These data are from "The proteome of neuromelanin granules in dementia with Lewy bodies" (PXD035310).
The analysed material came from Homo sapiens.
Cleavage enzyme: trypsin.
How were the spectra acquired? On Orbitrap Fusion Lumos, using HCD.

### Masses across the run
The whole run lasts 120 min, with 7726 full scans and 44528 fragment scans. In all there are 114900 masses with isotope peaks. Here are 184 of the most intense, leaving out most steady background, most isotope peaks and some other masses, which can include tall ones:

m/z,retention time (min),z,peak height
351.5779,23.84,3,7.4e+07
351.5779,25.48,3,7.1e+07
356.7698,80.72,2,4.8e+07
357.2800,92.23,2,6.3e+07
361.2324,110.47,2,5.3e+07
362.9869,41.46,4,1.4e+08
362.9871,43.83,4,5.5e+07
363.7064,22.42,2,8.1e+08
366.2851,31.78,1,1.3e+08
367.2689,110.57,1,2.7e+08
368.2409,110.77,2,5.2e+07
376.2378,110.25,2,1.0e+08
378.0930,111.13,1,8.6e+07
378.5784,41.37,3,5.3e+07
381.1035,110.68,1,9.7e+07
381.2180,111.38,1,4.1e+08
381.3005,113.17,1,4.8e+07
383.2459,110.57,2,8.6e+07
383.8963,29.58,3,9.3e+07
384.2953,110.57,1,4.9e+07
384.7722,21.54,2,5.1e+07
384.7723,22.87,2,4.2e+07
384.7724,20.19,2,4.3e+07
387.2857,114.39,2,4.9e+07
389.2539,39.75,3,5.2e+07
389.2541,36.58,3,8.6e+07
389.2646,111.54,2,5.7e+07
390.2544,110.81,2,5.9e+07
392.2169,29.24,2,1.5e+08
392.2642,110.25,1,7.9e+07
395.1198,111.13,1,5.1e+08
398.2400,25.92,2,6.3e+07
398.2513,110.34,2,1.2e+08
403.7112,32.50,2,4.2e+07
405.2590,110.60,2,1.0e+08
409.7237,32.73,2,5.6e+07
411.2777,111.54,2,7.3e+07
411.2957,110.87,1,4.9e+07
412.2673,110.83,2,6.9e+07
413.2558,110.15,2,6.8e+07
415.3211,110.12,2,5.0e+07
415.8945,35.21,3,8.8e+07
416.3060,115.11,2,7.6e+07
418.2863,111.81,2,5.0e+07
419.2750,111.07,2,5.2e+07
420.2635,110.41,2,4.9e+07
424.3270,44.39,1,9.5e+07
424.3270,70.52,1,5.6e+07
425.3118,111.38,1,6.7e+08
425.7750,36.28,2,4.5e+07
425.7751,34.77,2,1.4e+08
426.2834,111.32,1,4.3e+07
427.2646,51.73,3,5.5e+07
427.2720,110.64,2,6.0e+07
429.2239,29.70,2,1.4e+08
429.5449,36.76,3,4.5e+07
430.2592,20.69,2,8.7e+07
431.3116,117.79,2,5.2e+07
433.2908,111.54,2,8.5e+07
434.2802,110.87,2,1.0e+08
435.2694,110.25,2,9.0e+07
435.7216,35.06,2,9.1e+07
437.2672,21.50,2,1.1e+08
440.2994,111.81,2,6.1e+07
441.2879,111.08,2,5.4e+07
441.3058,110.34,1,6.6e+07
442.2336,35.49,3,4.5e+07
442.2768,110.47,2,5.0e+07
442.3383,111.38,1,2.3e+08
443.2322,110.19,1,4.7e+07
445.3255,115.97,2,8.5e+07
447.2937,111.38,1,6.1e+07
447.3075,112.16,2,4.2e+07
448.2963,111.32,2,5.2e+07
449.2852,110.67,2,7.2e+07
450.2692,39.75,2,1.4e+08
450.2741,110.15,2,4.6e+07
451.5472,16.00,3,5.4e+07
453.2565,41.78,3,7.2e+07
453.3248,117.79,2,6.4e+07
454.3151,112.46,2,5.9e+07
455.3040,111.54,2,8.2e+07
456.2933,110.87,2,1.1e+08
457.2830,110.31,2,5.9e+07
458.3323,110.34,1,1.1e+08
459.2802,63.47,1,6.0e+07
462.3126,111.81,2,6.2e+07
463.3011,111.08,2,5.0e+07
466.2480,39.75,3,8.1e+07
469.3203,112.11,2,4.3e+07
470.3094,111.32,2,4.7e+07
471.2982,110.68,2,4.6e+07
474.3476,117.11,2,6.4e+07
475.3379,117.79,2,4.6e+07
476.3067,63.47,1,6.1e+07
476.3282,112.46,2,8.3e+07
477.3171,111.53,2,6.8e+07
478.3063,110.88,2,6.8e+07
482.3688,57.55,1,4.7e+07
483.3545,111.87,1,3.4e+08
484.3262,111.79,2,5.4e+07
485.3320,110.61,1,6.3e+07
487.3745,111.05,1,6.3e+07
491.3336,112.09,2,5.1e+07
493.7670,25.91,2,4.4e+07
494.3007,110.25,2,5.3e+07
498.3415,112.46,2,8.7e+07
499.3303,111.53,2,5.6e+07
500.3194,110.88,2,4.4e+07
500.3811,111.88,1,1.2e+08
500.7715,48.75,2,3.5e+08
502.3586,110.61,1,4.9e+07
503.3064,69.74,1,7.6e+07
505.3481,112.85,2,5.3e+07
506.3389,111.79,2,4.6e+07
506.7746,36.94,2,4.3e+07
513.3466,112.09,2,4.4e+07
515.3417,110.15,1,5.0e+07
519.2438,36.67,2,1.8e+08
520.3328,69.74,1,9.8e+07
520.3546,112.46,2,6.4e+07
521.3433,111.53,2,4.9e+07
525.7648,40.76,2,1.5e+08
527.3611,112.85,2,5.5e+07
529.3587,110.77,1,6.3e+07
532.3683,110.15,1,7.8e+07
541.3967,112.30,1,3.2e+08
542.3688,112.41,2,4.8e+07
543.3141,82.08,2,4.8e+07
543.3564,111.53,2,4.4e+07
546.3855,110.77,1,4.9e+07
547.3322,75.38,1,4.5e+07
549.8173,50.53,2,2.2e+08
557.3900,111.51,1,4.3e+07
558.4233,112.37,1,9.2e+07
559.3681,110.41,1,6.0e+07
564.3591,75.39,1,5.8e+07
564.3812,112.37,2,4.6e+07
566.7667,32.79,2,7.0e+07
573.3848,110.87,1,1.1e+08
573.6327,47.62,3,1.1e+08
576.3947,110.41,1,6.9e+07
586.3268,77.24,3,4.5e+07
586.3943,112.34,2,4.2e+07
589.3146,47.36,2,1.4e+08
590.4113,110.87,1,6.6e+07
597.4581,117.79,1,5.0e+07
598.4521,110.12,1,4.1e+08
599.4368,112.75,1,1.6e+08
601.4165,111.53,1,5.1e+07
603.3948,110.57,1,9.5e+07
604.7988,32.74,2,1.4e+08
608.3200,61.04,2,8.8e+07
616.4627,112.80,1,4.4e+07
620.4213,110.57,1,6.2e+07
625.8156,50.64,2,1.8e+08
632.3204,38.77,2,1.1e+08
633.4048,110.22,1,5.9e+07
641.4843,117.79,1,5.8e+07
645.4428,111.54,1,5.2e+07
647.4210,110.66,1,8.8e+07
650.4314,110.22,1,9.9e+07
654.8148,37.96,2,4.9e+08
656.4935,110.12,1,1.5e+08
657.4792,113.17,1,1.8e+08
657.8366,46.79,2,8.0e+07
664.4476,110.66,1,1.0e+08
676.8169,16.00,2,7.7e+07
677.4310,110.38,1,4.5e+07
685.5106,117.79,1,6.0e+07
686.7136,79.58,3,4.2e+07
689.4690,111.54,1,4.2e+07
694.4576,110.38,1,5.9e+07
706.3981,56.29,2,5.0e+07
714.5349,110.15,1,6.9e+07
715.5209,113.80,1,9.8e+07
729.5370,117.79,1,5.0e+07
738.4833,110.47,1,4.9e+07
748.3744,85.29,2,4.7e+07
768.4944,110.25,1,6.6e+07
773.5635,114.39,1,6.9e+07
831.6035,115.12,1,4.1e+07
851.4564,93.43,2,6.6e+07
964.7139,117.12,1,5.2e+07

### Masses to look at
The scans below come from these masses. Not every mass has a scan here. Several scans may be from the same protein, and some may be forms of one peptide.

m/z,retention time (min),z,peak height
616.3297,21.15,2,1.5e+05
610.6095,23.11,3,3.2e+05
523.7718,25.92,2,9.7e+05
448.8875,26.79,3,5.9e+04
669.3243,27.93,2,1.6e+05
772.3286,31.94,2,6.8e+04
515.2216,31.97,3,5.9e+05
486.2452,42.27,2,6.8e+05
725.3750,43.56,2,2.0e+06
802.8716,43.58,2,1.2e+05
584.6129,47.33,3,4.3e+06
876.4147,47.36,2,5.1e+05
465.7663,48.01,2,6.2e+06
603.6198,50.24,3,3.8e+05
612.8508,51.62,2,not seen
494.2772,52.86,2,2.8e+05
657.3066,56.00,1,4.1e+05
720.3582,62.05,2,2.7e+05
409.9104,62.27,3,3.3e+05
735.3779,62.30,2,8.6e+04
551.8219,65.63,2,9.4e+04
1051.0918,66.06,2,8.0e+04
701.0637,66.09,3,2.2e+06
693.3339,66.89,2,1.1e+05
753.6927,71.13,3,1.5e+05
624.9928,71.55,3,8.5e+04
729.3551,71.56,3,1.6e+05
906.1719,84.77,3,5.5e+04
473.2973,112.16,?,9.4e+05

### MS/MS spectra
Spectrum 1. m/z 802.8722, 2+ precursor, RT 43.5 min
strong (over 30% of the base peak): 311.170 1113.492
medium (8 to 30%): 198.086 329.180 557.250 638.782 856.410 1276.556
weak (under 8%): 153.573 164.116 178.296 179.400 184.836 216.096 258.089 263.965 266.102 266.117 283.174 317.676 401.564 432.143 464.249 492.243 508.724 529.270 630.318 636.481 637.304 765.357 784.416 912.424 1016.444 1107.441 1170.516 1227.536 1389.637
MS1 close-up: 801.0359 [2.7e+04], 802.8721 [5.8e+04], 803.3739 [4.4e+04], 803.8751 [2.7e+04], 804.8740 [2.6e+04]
Possible sequences:
1. (cam)-ASLYPC(cam)PETPQER (moderate)
Source protein: V-type proton ATPase 116 kDa subunit a 1 (ATP6V0A1, Q93050), if the peptide is right
Peak identities: b2-H2O (198.09); b2 (216.10); int. PC(cam) (258.09); b3-H2O (311.17); b3 (329.18); a4 (464.25); b4 (492.24); y8++ (508.72); y4 (529.27); y9++ (557.25); y5 (630.32); y10++ (638.78); y7 (856.41); y8 (1016.44); y9 (1113.49); y10 (1276.56); y11 (1389.64)

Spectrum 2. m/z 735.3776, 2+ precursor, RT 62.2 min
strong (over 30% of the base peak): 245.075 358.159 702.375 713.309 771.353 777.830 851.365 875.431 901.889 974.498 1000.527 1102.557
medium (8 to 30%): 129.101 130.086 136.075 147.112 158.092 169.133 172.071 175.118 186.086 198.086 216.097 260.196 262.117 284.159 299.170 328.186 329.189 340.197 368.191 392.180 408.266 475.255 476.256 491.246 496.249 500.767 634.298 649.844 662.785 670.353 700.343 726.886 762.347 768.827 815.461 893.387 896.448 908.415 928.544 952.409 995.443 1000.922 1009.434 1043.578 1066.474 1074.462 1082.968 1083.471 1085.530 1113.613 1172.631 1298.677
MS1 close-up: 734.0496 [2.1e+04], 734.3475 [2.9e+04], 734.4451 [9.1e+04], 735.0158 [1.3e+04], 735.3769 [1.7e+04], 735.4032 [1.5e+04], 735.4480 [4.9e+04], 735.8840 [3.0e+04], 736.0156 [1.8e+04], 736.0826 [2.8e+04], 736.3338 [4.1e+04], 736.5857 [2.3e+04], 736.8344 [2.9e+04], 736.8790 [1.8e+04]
Possible sequences:
1. (cam)-GGPVQVLEDEELK (moderate)
Source protein: Methanethiol oxidase (SELENBP1, Q13228), if the peptide is right
Peak identities: y1-H2O (129.10); y1-NH3 (130.09); y1 (147.11); b2 (172.07); y2 (260.20); a4 (340.20); b4 (368.19); b5 (496.25); y11++ (649.84); y6 (762.35); y7 (875.43); y8 (974.50); y9-NH3 (1085.53); y9 (1102.56); y11 (1298.68)

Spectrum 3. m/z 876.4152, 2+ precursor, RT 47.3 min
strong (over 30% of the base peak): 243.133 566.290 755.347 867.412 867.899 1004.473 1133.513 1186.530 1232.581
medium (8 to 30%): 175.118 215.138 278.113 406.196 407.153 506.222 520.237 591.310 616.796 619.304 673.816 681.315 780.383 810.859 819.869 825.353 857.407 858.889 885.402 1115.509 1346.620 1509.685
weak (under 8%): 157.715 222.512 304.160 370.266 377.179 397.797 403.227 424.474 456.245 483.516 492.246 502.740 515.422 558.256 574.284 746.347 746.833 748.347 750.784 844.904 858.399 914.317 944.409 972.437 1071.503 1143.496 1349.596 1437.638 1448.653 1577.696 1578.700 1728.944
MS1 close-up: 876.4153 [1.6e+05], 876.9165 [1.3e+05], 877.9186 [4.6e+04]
Possible sequences:
1. IEYNVEHSVDYVER (very strong)
Source protein: Syntaxin-1B (STX1B, P61266)
Peak identities: y1 (175.12); a2 (215.14); b2 (243.13); int. YN (278.11); y2 (304.16); int. YNV (377.18); y3 (403.23); b3 (406.20); int. EYN (407.15); a4 (492.25); y8++ (502.74); int. EYNV (506.22); b4 (520.24); y9-H2O++ (558.26); y4 (566.29); a5 (591.31); y10++ (616.80); b5 (619.30); y11++ (673.82); y5 (681.32); y12-H2O++ (746.35); y12-NH3++ (746.83); b6 (748.35); y12++ (755.35); y6 (780.38); y13-H2O++ (810.86); y13++ (819.87); a7 (857.41); y7 (867.41); p-NH3++ (867.90); b7 (885.40); b8 (972.44); y8 (1004.47); b9 (1071.50); y9-H2O (1115.51); y9 (1133.51); b10 (1186.53); y10 (1232.58); y11 (1346.62); b11 (1349.60); b12 (1448.65); y12 (1509.69); b13 (1577.70); b13 M+1 (1578.70)

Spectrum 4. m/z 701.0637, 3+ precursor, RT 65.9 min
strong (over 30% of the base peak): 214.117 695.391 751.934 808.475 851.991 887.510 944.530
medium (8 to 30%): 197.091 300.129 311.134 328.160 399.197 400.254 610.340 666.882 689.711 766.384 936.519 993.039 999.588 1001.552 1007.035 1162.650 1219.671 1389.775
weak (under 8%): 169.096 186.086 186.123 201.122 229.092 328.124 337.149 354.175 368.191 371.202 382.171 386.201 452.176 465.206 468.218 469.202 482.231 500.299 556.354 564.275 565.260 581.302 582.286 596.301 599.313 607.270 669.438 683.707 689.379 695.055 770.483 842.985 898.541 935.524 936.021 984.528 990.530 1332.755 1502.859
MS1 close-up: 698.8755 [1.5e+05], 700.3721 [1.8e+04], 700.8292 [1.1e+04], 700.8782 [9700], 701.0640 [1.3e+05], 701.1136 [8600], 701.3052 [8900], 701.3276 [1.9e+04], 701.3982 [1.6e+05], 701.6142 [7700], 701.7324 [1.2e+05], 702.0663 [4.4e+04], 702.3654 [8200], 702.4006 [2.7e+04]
Possible sequences:
1. VNNASLIGLGYTQTLRPGVK (very strong)
Source protein: Non-selective voltage-gated ion channel VDAC3 (VDAC3, Q9Y277)
Peak identities: int. NA (186.09); a2 (186.12); b2-NH3 (197.09); int. SL (201.12); b2 (214.12); int. NN (229.09); int. NNA (300.13); b3-NH3 (311.13); b3 (328.16); a4 (371.20); b4-NH3 (382.17); int. NASL (386.20); b4 (399.20); y4 (400.25); b5-H2O (468.22); b5-NH3 (469.20); y9++ (500.30); y5 (556.35); b6-H2O (581.30); b6-NH3 (582.29); b6 (599.31); y11++ (610.34); y12++ (666.88); y6 (669.44); p-H2O+++ (695.06); y13++ (695.39); y14++ (751.93); y7 (770.48); y15++ (808.48); y16-H2O++ (842.99); y16++ (851.99); y17++ (887.51); y8 (898.54); y18-H2O++ (935.52); y18-NH3++ (936.02); y18-NH3++ M+1 (936.52); y18++ (944.53); y19-NH3++ (993.04); y9 (999.59); y19++ (1001.55); y10 (1162.65); y11 (1219.67); y12 (1332.76); y13 (1389.78); y14 (1502.86)

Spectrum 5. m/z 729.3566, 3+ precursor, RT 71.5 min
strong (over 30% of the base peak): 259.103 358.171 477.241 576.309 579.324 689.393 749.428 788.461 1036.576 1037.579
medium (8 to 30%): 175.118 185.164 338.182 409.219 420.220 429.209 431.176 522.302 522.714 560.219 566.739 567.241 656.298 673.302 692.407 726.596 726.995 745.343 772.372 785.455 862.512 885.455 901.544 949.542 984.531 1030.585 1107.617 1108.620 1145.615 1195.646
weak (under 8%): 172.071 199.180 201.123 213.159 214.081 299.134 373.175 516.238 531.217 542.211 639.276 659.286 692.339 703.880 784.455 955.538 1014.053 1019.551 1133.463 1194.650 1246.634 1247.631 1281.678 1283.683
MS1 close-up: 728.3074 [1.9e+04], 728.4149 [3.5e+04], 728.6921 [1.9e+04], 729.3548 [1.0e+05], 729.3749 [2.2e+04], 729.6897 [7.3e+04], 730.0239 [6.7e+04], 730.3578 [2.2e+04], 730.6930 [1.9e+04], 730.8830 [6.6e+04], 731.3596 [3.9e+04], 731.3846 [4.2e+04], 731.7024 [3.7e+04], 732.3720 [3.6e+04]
Possible sequences:
1. (cam)-SNVASSAAC(cam)SSASSLGLGLAYR (moderate)
Source protein: Alpha-internexin (INA, Q16352), if the peptide is right
Peak identities: y1 (175.12); int. SL (201.12); b2 (259.10); y2 (338.18); b3 (358.17); y3 (409.22); b4 (429.21); b5 (516.24); y4 (522.30); y5 (579.32); b7-H2O (656.30); y6 (692.41); b8 (745.34); y7 (749.43); y8 (862.51); y9 (949.54); y10-NH3 (1019.55); y10 (1036.58); y10 M+1 (1037.58); y11 (1107.62); y12 (1194.65); y13 (1281.68)

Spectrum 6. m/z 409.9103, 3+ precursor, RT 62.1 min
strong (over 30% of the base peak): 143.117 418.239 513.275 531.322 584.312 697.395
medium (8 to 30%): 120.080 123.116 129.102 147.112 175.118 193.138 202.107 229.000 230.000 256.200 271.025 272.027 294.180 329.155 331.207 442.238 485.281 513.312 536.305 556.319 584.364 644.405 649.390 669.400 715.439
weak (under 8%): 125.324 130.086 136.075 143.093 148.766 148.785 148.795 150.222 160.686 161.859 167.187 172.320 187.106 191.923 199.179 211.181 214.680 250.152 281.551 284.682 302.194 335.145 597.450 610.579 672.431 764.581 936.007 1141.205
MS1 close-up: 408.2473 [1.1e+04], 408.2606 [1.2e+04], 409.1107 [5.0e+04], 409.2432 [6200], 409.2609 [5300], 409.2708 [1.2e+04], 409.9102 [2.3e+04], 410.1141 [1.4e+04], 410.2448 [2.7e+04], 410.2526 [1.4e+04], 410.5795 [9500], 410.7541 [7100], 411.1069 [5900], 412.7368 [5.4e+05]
Possible sequences:
1. RGDLAALLSGVR (very strong)
Source protein: Tyrosine 3-monooxygenase (TH, P07101)
Peak identities: y1 (175.12); b3 (329.16); y3 (331.21); y4 (418.24); b4 (442.24); a5 (485.28); b5 (513.28); y5-H2O (513.31); y5 (531.32); y11++ (536.31); a6 (556.32); b6 (584.31); y6 (644.41); a7 (669.40); b7 (697.40); y7 (715.44)

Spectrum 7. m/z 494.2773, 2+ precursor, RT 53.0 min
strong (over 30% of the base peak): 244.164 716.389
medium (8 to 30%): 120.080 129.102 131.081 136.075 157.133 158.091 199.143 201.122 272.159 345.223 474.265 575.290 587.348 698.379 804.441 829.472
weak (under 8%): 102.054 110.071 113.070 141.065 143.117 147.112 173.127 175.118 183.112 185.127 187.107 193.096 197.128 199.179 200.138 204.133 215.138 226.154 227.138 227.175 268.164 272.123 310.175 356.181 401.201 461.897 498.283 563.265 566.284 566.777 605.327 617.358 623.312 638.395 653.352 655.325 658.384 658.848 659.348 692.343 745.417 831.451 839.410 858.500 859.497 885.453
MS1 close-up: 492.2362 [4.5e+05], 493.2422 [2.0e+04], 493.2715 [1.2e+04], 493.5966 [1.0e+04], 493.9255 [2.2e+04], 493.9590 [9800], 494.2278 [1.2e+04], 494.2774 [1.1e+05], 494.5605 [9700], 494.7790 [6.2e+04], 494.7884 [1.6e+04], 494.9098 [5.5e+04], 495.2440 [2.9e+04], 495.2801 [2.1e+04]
Possible sequences:
1. (cam)-TIEIEGLR (moderate)
Source protein: Alpha-internexin (INA, Q16352), if the peptide is right
Peak identities: immonium E (102.05); a1 (131.08); y1-NH3 (158.09); y1 (175.12); a2 (244.16); b2 (272.16); y3 (345.22); b3 (401.20); y4 (474.27); y5 (587.35); y6-H2O (698.38); y6 (716.39); y7 (829.47)

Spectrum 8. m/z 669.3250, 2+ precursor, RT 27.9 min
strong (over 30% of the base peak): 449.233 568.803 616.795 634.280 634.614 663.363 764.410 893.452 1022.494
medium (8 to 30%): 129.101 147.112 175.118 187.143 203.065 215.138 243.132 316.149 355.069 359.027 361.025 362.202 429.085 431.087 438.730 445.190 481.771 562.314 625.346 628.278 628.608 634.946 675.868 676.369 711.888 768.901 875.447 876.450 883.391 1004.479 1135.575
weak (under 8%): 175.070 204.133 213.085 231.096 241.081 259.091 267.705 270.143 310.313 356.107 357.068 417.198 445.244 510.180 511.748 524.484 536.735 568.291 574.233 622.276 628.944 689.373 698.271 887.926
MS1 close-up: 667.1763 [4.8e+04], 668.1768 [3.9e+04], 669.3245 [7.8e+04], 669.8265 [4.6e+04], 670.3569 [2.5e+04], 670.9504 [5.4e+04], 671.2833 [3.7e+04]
Possible sequences:
1. SN(deam)IEETTISSQK (strong)
Source protein: Alpha-internexin (INA, Q16352)
Peak identities: y1-H2O (129.10); y1 (147.11); a2 (175.07); int. TI-CO (187.14); b2 (203.07); int. ET-H2O (213.09); int. TI (215.14); int. ET (231.10); int. EE-H2O (241.08); int. IE (243.13); int. EE (259.09); b3 (316.15); y3 (362.20); a4 (417.20); b4 (445.19); y4 (449.23); y9++ (511.75); y5 (562.31); y10++ (568.29); b5 (574.23); y11-H2O++ (616.80); y6 (663.36); y7 (764.41); y8-H2O (875.45); y8 (893.45); y9-H2O (1004.48); y9 (1022.49); y10 (1135.58)

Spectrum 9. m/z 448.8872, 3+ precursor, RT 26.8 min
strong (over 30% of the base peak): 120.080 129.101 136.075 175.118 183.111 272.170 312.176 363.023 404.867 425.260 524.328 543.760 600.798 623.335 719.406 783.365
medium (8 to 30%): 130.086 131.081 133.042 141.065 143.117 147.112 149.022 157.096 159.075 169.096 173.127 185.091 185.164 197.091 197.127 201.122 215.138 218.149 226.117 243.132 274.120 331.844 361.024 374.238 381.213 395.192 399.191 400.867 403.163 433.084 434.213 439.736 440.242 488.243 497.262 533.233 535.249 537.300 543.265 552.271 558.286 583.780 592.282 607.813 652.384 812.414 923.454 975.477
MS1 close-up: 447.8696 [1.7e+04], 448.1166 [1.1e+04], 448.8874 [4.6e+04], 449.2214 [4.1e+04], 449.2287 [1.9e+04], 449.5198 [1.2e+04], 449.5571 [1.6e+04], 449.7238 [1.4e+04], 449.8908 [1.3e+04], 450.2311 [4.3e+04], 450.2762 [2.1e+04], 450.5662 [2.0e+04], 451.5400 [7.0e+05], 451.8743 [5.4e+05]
Possible sequences:
1. (cam)-SPQYC(cam)QVIHR (strong)
Source protein: Methanethiol oxidase (SELENBP1, Q13228)
Peak identities: immonium C(cam) (133.04); immonium Y (136.08); y1 (175.12); y2 (312.18); y9+++ (400.87); y3 (425.26); y7++ (488.24); y4 (524.33); b4 (533.23); y8-NH3++ (543.76); y8++ (552.27); y9-NH3++ (592.28); y9++ (600.80); y5 (652.38); y6 (812.41); y7 (975.48)

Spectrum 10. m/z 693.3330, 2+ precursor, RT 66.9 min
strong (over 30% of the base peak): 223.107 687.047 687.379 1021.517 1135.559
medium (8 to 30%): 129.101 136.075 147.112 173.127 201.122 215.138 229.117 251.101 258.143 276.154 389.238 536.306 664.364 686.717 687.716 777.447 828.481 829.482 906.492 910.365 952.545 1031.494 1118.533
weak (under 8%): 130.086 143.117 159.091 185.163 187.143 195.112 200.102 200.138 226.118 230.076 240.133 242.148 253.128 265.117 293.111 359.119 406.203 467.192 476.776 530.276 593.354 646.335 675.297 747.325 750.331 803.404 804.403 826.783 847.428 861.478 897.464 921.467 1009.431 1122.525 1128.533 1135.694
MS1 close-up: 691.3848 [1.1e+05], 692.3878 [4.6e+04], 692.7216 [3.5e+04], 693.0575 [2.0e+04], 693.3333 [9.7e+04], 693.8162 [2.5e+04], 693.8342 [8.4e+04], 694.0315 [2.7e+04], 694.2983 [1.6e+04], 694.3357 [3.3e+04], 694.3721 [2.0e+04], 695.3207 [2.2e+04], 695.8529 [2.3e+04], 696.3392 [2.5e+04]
Possible sequences:
1. SYNDELQFLEK (very strong)
Source protein: RNA-splicing ligase RtcB homolog (RTCB, Q9Y3I0)
Peak identities: y1-H2O (129.10); y1-NH3 (130.09); immonium Y (136.08); y1 (147.11); a2 (223.11); int. ND (230.08); int. LQ (242.15); b2 (251.10); y2-H2O (258.14); y2 (276.15); int. NDE (359.12); y3 (389.24); y4 (536.31); y5 (664.36); y6 (777.45); y7 (906.49); y8 (1021.52); y9-NH3 (1118.53); y9 (1135.56)

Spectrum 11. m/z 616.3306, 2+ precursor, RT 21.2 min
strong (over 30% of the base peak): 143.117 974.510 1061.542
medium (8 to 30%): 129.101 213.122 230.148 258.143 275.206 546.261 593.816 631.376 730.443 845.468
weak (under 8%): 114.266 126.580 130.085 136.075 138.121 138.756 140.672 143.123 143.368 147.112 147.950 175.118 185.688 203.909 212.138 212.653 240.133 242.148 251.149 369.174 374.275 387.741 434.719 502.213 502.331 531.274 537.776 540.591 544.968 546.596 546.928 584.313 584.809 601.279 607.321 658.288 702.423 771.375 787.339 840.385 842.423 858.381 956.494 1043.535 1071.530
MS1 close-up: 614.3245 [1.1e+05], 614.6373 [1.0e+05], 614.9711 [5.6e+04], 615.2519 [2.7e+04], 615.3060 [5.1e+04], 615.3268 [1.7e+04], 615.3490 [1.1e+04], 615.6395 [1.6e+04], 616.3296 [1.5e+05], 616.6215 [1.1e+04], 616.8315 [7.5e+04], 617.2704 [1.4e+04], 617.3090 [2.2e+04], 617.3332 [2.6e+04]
Possible sequences:
1. (cam)-LSEDVEQVKK (weak)
Source protein: Syntaxin-1B (STX1B, P61266), if the peptide is right
Peak identities: y1-H2O (129.10); y1-NH3 (130.09); a1 (143.12); y1 (147.11); a2 (230.15); b2-H2O (240.13); b2 (258.14); y2 (275.21); b3-H2O (369.17); y3 (374.28); b4 (502.21); y4 (502.33); y9++ (531.27); b5 (601.28); p-H2O++ (607.32); y5 (631.38); y6 (730.44); y7 (845.47); b7 (858.38); y8-H2O (956.49); y8 (974.51); y9-H2O (1043.54); y9 (1061.54)

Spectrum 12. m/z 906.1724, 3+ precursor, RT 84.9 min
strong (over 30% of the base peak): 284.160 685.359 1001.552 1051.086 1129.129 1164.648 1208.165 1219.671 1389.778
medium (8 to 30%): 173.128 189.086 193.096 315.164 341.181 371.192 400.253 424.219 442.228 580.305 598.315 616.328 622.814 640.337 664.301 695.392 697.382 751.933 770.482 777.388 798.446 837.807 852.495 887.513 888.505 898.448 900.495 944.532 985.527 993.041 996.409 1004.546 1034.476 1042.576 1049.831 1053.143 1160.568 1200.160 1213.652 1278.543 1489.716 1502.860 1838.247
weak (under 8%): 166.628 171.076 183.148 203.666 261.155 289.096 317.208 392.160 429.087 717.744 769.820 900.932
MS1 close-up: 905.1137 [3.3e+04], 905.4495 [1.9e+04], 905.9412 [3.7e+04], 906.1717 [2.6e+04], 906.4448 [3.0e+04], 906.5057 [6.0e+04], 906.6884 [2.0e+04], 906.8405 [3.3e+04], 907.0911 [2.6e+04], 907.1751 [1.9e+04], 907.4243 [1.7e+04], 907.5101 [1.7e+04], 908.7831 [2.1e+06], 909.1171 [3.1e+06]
Against scan 4, the neutral mass is about 615.33 Da heavier. The peaks in common include that scan's y11, y13, y13++, y14, y14++, y17++, y18++ and y19++.
Possible sequences:
1. TSLSAK(fo)VNNASLIGLGYTQTLRPGVK (strong)
Source protein: Non-selective voltage-gated ion channel VDAC3 (VDAC3, Q9Y277)
Peak identities: b2-H2O (171.08); b2 (189.09); b3-H2O (284.16); int. SAK(fo) (315.16); b4-H2O (371.19); y4 (400.25); b5-H2O (442.23); b6-H2O (598.32); b6 (616.33); y13++ (695.39); b7-H2O (697.38); y14++ (751.93); y7 (770.48); y17++ (887.51); p-NH3+++ (900.50); y18++ (944.53); y19-NH3++ (993.04); y19++ (1001.55); y20-NH3++ (1042.58); y20++ (1051.09); y21++ (1129.13); y22++ (1164.65); y23++ (1208.17); y11 (1219.67); y13 (1389.78); y14 (1502.86)

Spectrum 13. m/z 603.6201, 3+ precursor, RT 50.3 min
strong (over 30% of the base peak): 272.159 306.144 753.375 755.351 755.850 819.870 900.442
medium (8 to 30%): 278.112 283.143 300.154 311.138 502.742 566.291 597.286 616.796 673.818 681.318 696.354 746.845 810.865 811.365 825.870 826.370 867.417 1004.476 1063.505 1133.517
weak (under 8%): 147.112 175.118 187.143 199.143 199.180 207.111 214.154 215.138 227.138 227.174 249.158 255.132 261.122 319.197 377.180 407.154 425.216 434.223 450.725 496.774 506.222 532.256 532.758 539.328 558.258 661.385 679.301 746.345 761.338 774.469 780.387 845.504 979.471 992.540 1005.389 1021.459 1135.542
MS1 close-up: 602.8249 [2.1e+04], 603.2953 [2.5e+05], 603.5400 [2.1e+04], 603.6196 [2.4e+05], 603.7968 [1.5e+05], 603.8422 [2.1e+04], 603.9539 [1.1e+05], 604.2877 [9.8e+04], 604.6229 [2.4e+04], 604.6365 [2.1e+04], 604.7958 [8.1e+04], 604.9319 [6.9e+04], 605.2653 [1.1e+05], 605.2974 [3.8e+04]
Compared with scan 3, this peptide measures about 57.02 Da heavier. Shared peaks include that scan's y7, y8, y8++, y9, y10++, y11++, y12++ and y13++. Shifted by that mass: that scan's b2 to 300.15.
Possible sequences:
1. (cam)-IEYNVEHSVDYVER (moderate)
Source protein: Syntaxin-1B (STX1B, P61266), if the peptide is right
Peak identities: y1 (175.12); a2 (272.16); b2 (300.15); int. YNV (377.18); int. EYN (407.15); y8++ (502.74); int. EYNV (506.22); y9-H2O++ (558.26); y4 (566.29); y10++ (616.80); y11++ (673.82); y5 (681.32); y12-H2O++ (746.35); y12-H2O++ M+1 (746.85); y12++ (755.35); y12++ M+1 (755.85); y6 (780.39); y13-H2O++ (810.87); y13-NH3++ (811.37); y13++ (819.87); y7 (867.42); y8 (1004.48); y9 (1133.52)

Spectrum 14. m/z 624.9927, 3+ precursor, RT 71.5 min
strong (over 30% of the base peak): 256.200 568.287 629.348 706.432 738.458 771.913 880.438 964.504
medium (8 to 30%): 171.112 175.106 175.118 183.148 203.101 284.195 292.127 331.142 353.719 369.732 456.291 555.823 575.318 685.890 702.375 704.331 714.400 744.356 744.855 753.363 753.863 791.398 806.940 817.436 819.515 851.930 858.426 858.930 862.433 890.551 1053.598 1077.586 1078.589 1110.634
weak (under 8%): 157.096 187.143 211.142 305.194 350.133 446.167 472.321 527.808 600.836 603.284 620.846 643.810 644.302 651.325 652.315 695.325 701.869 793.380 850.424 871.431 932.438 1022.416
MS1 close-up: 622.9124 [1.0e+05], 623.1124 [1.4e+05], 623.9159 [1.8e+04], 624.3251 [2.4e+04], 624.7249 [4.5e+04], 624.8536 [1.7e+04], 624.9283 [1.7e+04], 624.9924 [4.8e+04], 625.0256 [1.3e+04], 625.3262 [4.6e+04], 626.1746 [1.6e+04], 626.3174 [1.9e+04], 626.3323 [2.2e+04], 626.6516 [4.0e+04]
Possible sequences:
1. LGC(cam)N(deam)GLGFSDLPGKPLAR (very strong)
Source protein: cGMP-dependent 3',5'-cyclic phosphodiesterase (PDE2A, O00408)
Peak identities: b2 (171.11); y1 (175.12); int. GFS (292.13); b3 (331.14); int. FSD (350.13); y7++ (369.73); b4 (446.17); y4 (456.29); y16+++ (568.29); y11++ (600.84); y12++ (629.35); y13++ (685.89); y14++ (714.40); y7 (738.46); y15++ (771.91); y16++ (851.93); y17-H2O++ (871.43); y17++ (880.44); b10 (1022.42); y10 (1053.60)

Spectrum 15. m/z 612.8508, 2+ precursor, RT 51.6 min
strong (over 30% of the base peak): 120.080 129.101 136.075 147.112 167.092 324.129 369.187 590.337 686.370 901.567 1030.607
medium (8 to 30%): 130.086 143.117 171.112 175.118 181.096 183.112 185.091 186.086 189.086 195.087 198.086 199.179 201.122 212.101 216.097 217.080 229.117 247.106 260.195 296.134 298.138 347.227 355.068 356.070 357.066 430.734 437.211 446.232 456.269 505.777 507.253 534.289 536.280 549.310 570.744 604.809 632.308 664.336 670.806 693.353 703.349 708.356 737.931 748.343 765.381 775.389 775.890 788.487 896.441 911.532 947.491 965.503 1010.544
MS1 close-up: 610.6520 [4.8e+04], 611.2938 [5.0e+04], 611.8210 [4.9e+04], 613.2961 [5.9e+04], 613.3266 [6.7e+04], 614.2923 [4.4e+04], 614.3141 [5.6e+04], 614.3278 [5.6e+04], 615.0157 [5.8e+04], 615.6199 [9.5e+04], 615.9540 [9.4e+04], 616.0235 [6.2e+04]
Possible sequences:
1. (cam)-HEIVQTLSLK (weak)
2. H(cam)EIVQTLSLK (weak)
Source protein: Methanethiol oxidase (SELENBP1, Q13228)
Peak identities (best match): y1-H2O (129.10); y1-NH3 (130.09); y1 (147.11); a1 (167.09); b1 (195.09); y2 (260.20); a2 (296.13); b2 (324.13); y3 (347.23); b7-H2O++ (430.73); b3 (437.21); b4 (536.28); b5 (664.34); b6 (765.38); y7 (788.49); y8 (901.57); b8-H2O (947.49); b8 (965.50); y9 (1030.61)

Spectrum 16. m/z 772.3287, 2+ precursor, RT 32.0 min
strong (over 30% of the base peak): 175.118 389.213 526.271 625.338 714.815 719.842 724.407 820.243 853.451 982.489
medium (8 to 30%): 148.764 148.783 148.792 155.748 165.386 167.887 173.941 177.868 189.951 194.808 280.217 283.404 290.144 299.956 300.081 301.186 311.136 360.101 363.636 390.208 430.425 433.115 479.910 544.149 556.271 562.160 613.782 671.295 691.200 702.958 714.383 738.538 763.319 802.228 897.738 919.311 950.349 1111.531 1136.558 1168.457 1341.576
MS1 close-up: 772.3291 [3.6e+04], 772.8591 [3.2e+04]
Possible sequences:
1. DSDDEEEVVHVDR (very strong)
Source protein: Syntaxin-1B (STX1B, P61266)
Peak identities: y1 (175.12); y2 (290.14); b3-H2O (300.08); int. DDE (360.10); y3 (389.21); b4 (433.12); y4 (526.27); b5-H2O (544.15); y9++ (556.27); b5 (562.16); y10++ (613.78); y5 (625.34); y11++ (671.30); b6 (691.20); y12++ (714.82); y6 (724.41); p-H2O++ (763.32); b7-H2O (802.23); b7 (820.24); y7 (853.45); b8 (919.31); y8 (982.49); y9 (1111.53); y11 (1341.58)

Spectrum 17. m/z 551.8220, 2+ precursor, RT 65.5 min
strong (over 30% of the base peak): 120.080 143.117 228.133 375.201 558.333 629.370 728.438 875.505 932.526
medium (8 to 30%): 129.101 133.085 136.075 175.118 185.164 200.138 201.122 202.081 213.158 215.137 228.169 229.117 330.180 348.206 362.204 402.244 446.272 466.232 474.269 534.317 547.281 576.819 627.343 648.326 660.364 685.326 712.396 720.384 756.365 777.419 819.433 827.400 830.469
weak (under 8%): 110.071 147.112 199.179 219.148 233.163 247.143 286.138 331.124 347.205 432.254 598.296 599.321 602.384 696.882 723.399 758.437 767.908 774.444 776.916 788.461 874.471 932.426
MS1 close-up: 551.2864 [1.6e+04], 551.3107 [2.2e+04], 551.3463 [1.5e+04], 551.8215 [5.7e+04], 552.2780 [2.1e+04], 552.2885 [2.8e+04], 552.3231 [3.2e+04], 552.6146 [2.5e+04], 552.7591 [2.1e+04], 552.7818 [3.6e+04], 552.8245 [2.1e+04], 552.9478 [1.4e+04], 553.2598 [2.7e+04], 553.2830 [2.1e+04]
Possible sequences:
1. (cam)-LGFVAGVINR (strong)
Source protein: V-type proton ATPase 116 kDa subunit a 1 (ATP6V0A1, Q93050)
Peak identities: immonium F (120.08); a1 (143.12); y1 (175.12); int. VI-CO (185.16); a2 (200.14); int. VI (213.16); int. FV-CO (219.15); b2 (228.13); int. FV (247.14); a3 (347.21); b3 (375.20); y3 (402.24); a4 (446.27); b4 (474.27); y5 (558.33); y6 (629.37); y7 (728.44); y8 (875.51); y9 (932.53)

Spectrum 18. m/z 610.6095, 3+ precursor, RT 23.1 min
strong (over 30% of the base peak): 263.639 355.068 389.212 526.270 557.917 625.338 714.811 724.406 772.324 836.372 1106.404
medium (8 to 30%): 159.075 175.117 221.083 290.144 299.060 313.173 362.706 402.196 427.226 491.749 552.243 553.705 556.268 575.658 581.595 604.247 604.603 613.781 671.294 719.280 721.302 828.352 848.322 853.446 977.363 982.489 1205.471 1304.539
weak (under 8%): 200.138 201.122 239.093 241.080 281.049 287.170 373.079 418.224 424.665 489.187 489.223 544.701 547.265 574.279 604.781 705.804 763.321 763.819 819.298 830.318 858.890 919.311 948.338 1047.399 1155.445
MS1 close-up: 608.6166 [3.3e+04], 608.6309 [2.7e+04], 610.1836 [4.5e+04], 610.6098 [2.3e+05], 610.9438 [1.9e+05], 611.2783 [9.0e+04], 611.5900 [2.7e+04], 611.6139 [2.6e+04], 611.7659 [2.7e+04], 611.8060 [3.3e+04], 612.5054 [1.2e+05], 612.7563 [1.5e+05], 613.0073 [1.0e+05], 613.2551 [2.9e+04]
Relative to scan 16, this peptide measures about 286.16 Da heavier. Shared peaks include that scan's y5, y6, y7, y8, y9++, y10++, y11++ and y12++. Moved by the same mass: that scan's b4 to 719.28 (b7 here), b5 to 848.32 (b8 here), b6 to 977.36 (b9 here), b7 to 1106.40 (b10 here), b8 to 1205.47 (b11 here).
Possible sequences:
1. SAKDSDDEEEVVHVDR (very strong)
Source protein: Syntaxin-1B (STX1B, P61266)
Peak identities: b2 (159.08); y1 (175.12); int. AK (200.14); y4++ (263.64); b3 (287.17); y2 (290.14); y5++ (313.17); y6++ (362.71); y3 (389.21); b4 (402.20); y7-H2O++ (418.22); b8++ (424.67); y7++ (427.23); b9++ (489.19); b5 (489.22); y8++ (491.75); y4 (526.27); b10-H2O++ (544.70); y9-H2O++ (547.27); b10++ (553.71); y9++ (556.27); y14+++ (557.92); y15+++ (581.60); p-H2O+++ (604.60); y10-H2O++ (604.78); y10++ (613.78); y5 (625.34); y11++ (671.29); y12-H2O++ (705.80); y12++ (714.81); b7 (719.28); b13++ (721.30); y6 (724.41); y13-H2O++ (763.32); y13-H2O++ M+1 (763.82); y13++ (772.32); b15++ (828.35); b8-H2O (830.32); y14++ (836.37); b8 (848.32); y7 (853.45); b9 (977.36); y8 (982.49); b10 (1106.40); b11 (1205.47); b12 (1304.54)

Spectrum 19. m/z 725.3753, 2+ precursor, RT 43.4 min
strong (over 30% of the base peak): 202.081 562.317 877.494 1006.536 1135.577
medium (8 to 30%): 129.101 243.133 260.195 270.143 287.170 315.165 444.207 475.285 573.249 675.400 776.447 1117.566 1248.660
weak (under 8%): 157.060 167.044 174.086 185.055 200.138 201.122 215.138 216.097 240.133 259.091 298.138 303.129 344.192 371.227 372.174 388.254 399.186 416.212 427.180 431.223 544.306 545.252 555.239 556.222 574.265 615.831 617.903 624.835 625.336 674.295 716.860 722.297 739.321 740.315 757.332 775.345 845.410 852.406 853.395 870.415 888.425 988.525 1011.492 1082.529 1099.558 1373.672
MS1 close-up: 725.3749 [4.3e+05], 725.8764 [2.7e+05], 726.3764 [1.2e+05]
Possible sequences:
1. SNIEETTISSQKI (very strong)
Source protein: Alpha-internexin (INA, Q16352)
Peak identities: a2 (174.09); b2-NH3 (185.06); int. IS (201.12); b2 (202.08); int. TI (215.14); int. SQ (216.10); int. IE (243.13); int. EE (259.09); y2 (260.20); a3 (287.17); b3-NH3 (298.14); int. SSQ (303.13); b3 (315.17); int. SQK (344.19); y3-NH3 (371.23); int. IEE (372.17); y3 (388.25); a4 (416.21); b4-NH3 (427.18); int. SSQK (431.22); b4 (444.21); y4 (475.29); y5-H2O (544.31); a5 (545.25); b5-H2O (555.24); b5-NH3 (556.22); y5 (562.32); b5 (573.25); y11-H2O++ (615.83); y11++ (624.84); y11++ M+1 (625.34); b6 (674.30); y6 (675.40); p-NH3++ (716.86); b7-H2O (757.33); b7 (775.35); y7 (776.45); b8-H2O (870.42); y8 (877.49); b8 (888.43); y9-H2O (988.53); y9 (1006.54); y10-H2O (1117.57); y10 (1135.58); y11 (1248.66)

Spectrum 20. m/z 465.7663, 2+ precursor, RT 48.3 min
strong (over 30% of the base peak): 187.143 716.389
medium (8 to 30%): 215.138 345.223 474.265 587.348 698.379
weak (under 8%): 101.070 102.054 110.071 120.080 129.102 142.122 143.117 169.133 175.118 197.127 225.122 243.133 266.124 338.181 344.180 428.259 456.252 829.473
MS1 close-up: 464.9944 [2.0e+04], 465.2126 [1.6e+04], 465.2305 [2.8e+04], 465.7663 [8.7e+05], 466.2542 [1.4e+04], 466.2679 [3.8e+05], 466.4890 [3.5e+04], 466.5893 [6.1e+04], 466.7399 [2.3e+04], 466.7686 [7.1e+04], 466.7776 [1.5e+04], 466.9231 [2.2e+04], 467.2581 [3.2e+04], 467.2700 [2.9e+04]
Possible sequences:
1. TIEIEGLR (very strong)
Source protein: Alpha-internexin (INA, Q16352)
Peak identities: immonium E (102.05); y1 (175.12); a2 (187.14); b2-H2O (197.13); b2 (215.14); int. IE-H2O (225.12); int. IE (243.13); b3 (344.18); y3 (345.22); y4-H2O (456.25); y4 (474.27); y5 (587.35); y6-H2O (698.38); y6 (716.39); y7 (829.47)

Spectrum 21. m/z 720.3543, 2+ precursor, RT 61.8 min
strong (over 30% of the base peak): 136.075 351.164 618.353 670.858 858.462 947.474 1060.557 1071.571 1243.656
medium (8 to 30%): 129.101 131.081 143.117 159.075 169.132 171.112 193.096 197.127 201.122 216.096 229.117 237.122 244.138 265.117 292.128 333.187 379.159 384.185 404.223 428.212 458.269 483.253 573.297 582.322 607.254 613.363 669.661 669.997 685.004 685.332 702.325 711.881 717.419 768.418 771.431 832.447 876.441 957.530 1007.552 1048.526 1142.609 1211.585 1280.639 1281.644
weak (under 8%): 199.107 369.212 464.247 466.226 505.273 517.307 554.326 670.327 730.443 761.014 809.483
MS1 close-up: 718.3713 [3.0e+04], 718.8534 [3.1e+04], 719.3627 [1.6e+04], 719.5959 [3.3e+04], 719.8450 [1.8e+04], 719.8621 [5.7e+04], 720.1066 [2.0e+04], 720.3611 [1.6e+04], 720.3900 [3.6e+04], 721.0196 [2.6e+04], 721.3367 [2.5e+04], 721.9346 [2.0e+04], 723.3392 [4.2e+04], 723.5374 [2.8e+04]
Possible sequences:
1. VEYTAEEIATWK (very strong)
Source protein: Tyrosine 3-monooxygenase (TH, P07101)
Peak identities: y1-H2O (129.10); immonium Y (136.08); a2 (201.12); b2 (229.12); y2 (333.19); y4 (505.27); y5 (618.35); y7 (876.44); y8 (947.47); y9 (1048.53); y10 (1211.59)

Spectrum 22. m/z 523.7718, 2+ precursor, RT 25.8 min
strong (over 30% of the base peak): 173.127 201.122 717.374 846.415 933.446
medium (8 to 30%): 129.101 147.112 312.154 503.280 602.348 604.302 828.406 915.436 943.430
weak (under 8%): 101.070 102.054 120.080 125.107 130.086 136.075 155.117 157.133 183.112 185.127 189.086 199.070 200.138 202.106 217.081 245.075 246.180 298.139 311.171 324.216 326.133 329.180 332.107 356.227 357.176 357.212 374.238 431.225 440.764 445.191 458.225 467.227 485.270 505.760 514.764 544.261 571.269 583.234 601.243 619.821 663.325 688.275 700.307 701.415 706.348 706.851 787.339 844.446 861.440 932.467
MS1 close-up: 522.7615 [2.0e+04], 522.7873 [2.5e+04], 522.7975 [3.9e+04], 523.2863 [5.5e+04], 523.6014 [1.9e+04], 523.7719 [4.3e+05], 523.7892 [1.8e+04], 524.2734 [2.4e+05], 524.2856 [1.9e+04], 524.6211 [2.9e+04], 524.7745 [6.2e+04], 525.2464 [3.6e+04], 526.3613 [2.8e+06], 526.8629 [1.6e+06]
Possible sequences:
1. LSEDVEQVK (very strong)
Source protein: Syntaxin-1B (STX1B, P61266)
Peak identities: immonium Q (101.07); immonium E (102.05); y1-H2O (129.10); y1-NH3 (130.09); y1 (147.11); a2 (173.13); b2-H2O (183.11); int. SE-CO (189.09); int. SE-H2O (199.07); b2 (201.12); int. SE (217.08); int. ED (245.08); y2 (246.18); b3-H2O (312.15); int. SED (332.11); y3-H2O (356.23); int. VEQ (357.18); y3-NH3 (357.21); y3 (374.24); b4 (445.19); y8-H2O++ (458.23); y8++ (467.23); y4-H2O (485.27); y4 (503.28); p-H2O++ (514.76); b5 (544.26); y5 (602.35); y6 (717.37); y7-H2O (828.41); y7 (846.42); y8-H2O (915.44); y8 (933.45)

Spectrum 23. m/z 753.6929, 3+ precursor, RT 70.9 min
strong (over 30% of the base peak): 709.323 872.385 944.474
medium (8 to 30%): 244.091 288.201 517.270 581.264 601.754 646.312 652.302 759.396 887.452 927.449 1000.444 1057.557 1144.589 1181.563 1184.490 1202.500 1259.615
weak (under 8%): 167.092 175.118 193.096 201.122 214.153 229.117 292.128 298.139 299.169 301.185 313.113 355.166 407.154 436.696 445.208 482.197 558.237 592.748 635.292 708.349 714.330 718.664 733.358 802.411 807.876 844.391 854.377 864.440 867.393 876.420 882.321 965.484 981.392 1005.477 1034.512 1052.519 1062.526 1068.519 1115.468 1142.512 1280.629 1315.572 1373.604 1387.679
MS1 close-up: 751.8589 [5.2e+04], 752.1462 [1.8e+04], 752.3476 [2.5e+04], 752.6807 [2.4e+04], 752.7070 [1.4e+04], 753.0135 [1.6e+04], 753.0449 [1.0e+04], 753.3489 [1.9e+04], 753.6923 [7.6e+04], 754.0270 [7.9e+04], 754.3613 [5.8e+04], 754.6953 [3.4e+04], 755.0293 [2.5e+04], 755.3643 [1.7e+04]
Possible sequences:
1. H(cam)SAEVAGYQDSIGQLENDLR (very weak)
2. (cam)-HSAEVAGYQDSIGQLENDLR (very weak)
3. HSAE(cam)VAGYQDSIGQLENDLR (very weak)
Source protein: Alpha-internexin (INA, Q16352), if the peptide is right
Peak identities (best match): a1 (167.09); y1 (175.12); int. SI (201.12); int. EV (229.12); int. QD (244.09); y2 (288.20); int. YQ (292.13); int. IGQ (299.17); b7++ (355.17); int. YQD (407.15); b8++ (436.70); b4 (482.20); y4 (517.27); b10++ (558.24); b5 (581.26); b11-H2O++ (592.75); b11++ (601.75); y5 (646.31); b6 (652.30); b7 (709.32); y6 (759.40); a8 (844.39); b8-H2O (854.38); b8 (872.39); y7 (887.45); y8-NH3 (927.45); y8 (944.47); b9 (1000.44); y9 (1057.56); b10 (1115.47); y10 (1144.59); b11-H2O (1184.49); b11 (1202.50); y11 (1259.62); b12 (1315.57); y12 (1387.68)

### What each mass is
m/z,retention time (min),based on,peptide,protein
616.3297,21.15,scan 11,(cam)-LSEDVEQVKK (uncertain),"STX1B, if the peptide is right"
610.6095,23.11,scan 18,SAKDSDDEEEVVHVDR,STX1B
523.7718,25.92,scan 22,LSEDVEQVK,STX1B
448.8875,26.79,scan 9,(cam)-SPQYC(cam)QVIHR,SELENBP1
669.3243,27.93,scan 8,SN(deam)IEETTISSQK,INA
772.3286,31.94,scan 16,DSDDEEEVVHVDR,STX1B
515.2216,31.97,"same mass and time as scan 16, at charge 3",DSDDEEEVVHVDR,STX1B
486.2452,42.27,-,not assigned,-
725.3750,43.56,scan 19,SNIEETTISSQKI,INA
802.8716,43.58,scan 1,(cam)-ASLYPC(cam)PETPQER (uncertain),"ATP6V0A1, if the peptide is right"
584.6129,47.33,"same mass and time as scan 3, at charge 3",IEYNVEHSVDYVER,STX1B
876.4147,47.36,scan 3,IEYNVEHSVDYVER,STX1B
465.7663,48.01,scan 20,TIEIEGLR,INA
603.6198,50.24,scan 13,(cam)-IEYNVEHSVDYVER (uncertain),"STX1B, if the peptide is right"
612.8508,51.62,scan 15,(cam)-HEIVQTLSLK (site uncertain),SELENBP1
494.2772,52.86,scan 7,(cam)-TIEIEGLR (uncertain),"INA, if the peptide is right"
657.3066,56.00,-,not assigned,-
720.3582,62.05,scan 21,VEYTAEEIATWK,TH
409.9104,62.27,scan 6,RGDLAALLSGVR,TH
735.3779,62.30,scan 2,(cam)-GGPVQVLEDEELK (uncertain),"SELENBP1, if the peptide is right"
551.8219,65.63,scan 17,(cam)-LGFVAGVINR,ATP6V0A1
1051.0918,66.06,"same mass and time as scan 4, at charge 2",VNNASLIGLGYTQTLRPGVK,VDAC3
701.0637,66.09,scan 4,VNNASLIGLGYTQTLRPGVK,VDAC3
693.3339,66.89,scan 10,SYNDELQFLEK,RTCB
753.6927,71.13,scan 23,H(cam)SAEVAGYQDSIGQLENDLR (only a guess),"INA, if the peptide is right"
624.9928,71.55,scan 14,LGC(cam)N(deam)GLGFSDLPGKPLAR,PDE2A
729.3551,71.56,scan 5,(cam)-SNVASSAAC(cam)SSASSLGLGLAYR (uncertain),"INA, if the peptide is right"
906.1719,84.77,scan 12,TSLSAK(fo)VNNASLIGLGYTQTLRPGVK,VDAC3
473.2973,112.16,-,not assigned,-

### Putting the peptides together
- Scans 3, 16, 18 and 22: 4 peptides of Syntaxin-1B (STX1B, P61266). These scans cover residues 10-25, 46-54 and 232-245 of its 288 residues. Scans 11 and 13 may belong here too.
- Scans 4 and 12: 2 peptides of Non-selective voltage-gated ion channel VDAC3 (VDAC3, Q9Y277). These scans cover residues 231-256 of its 283 residues.
- Scans 6 and 21: 2 peptides of Tyrosine 3-monooxygenase (TH, P07101). These scans cover residues 169-180 and 253-264 of its 528 residues.
- Scans 8, 19 and 20: 3 peptides of Alpha-internexin (INA, Q16352). These scans cover residues 323-330 and 487-499 of its 499 residues. Scans 5, 7 and 23 may belong here too.
- Scans 9 and 15: 2 peptides of Methanethiol oxidase (SELENBP1, Q13228). These scans cover residues 53-62 and 236-245 of its 472 residues. Scan 2 may belong here too.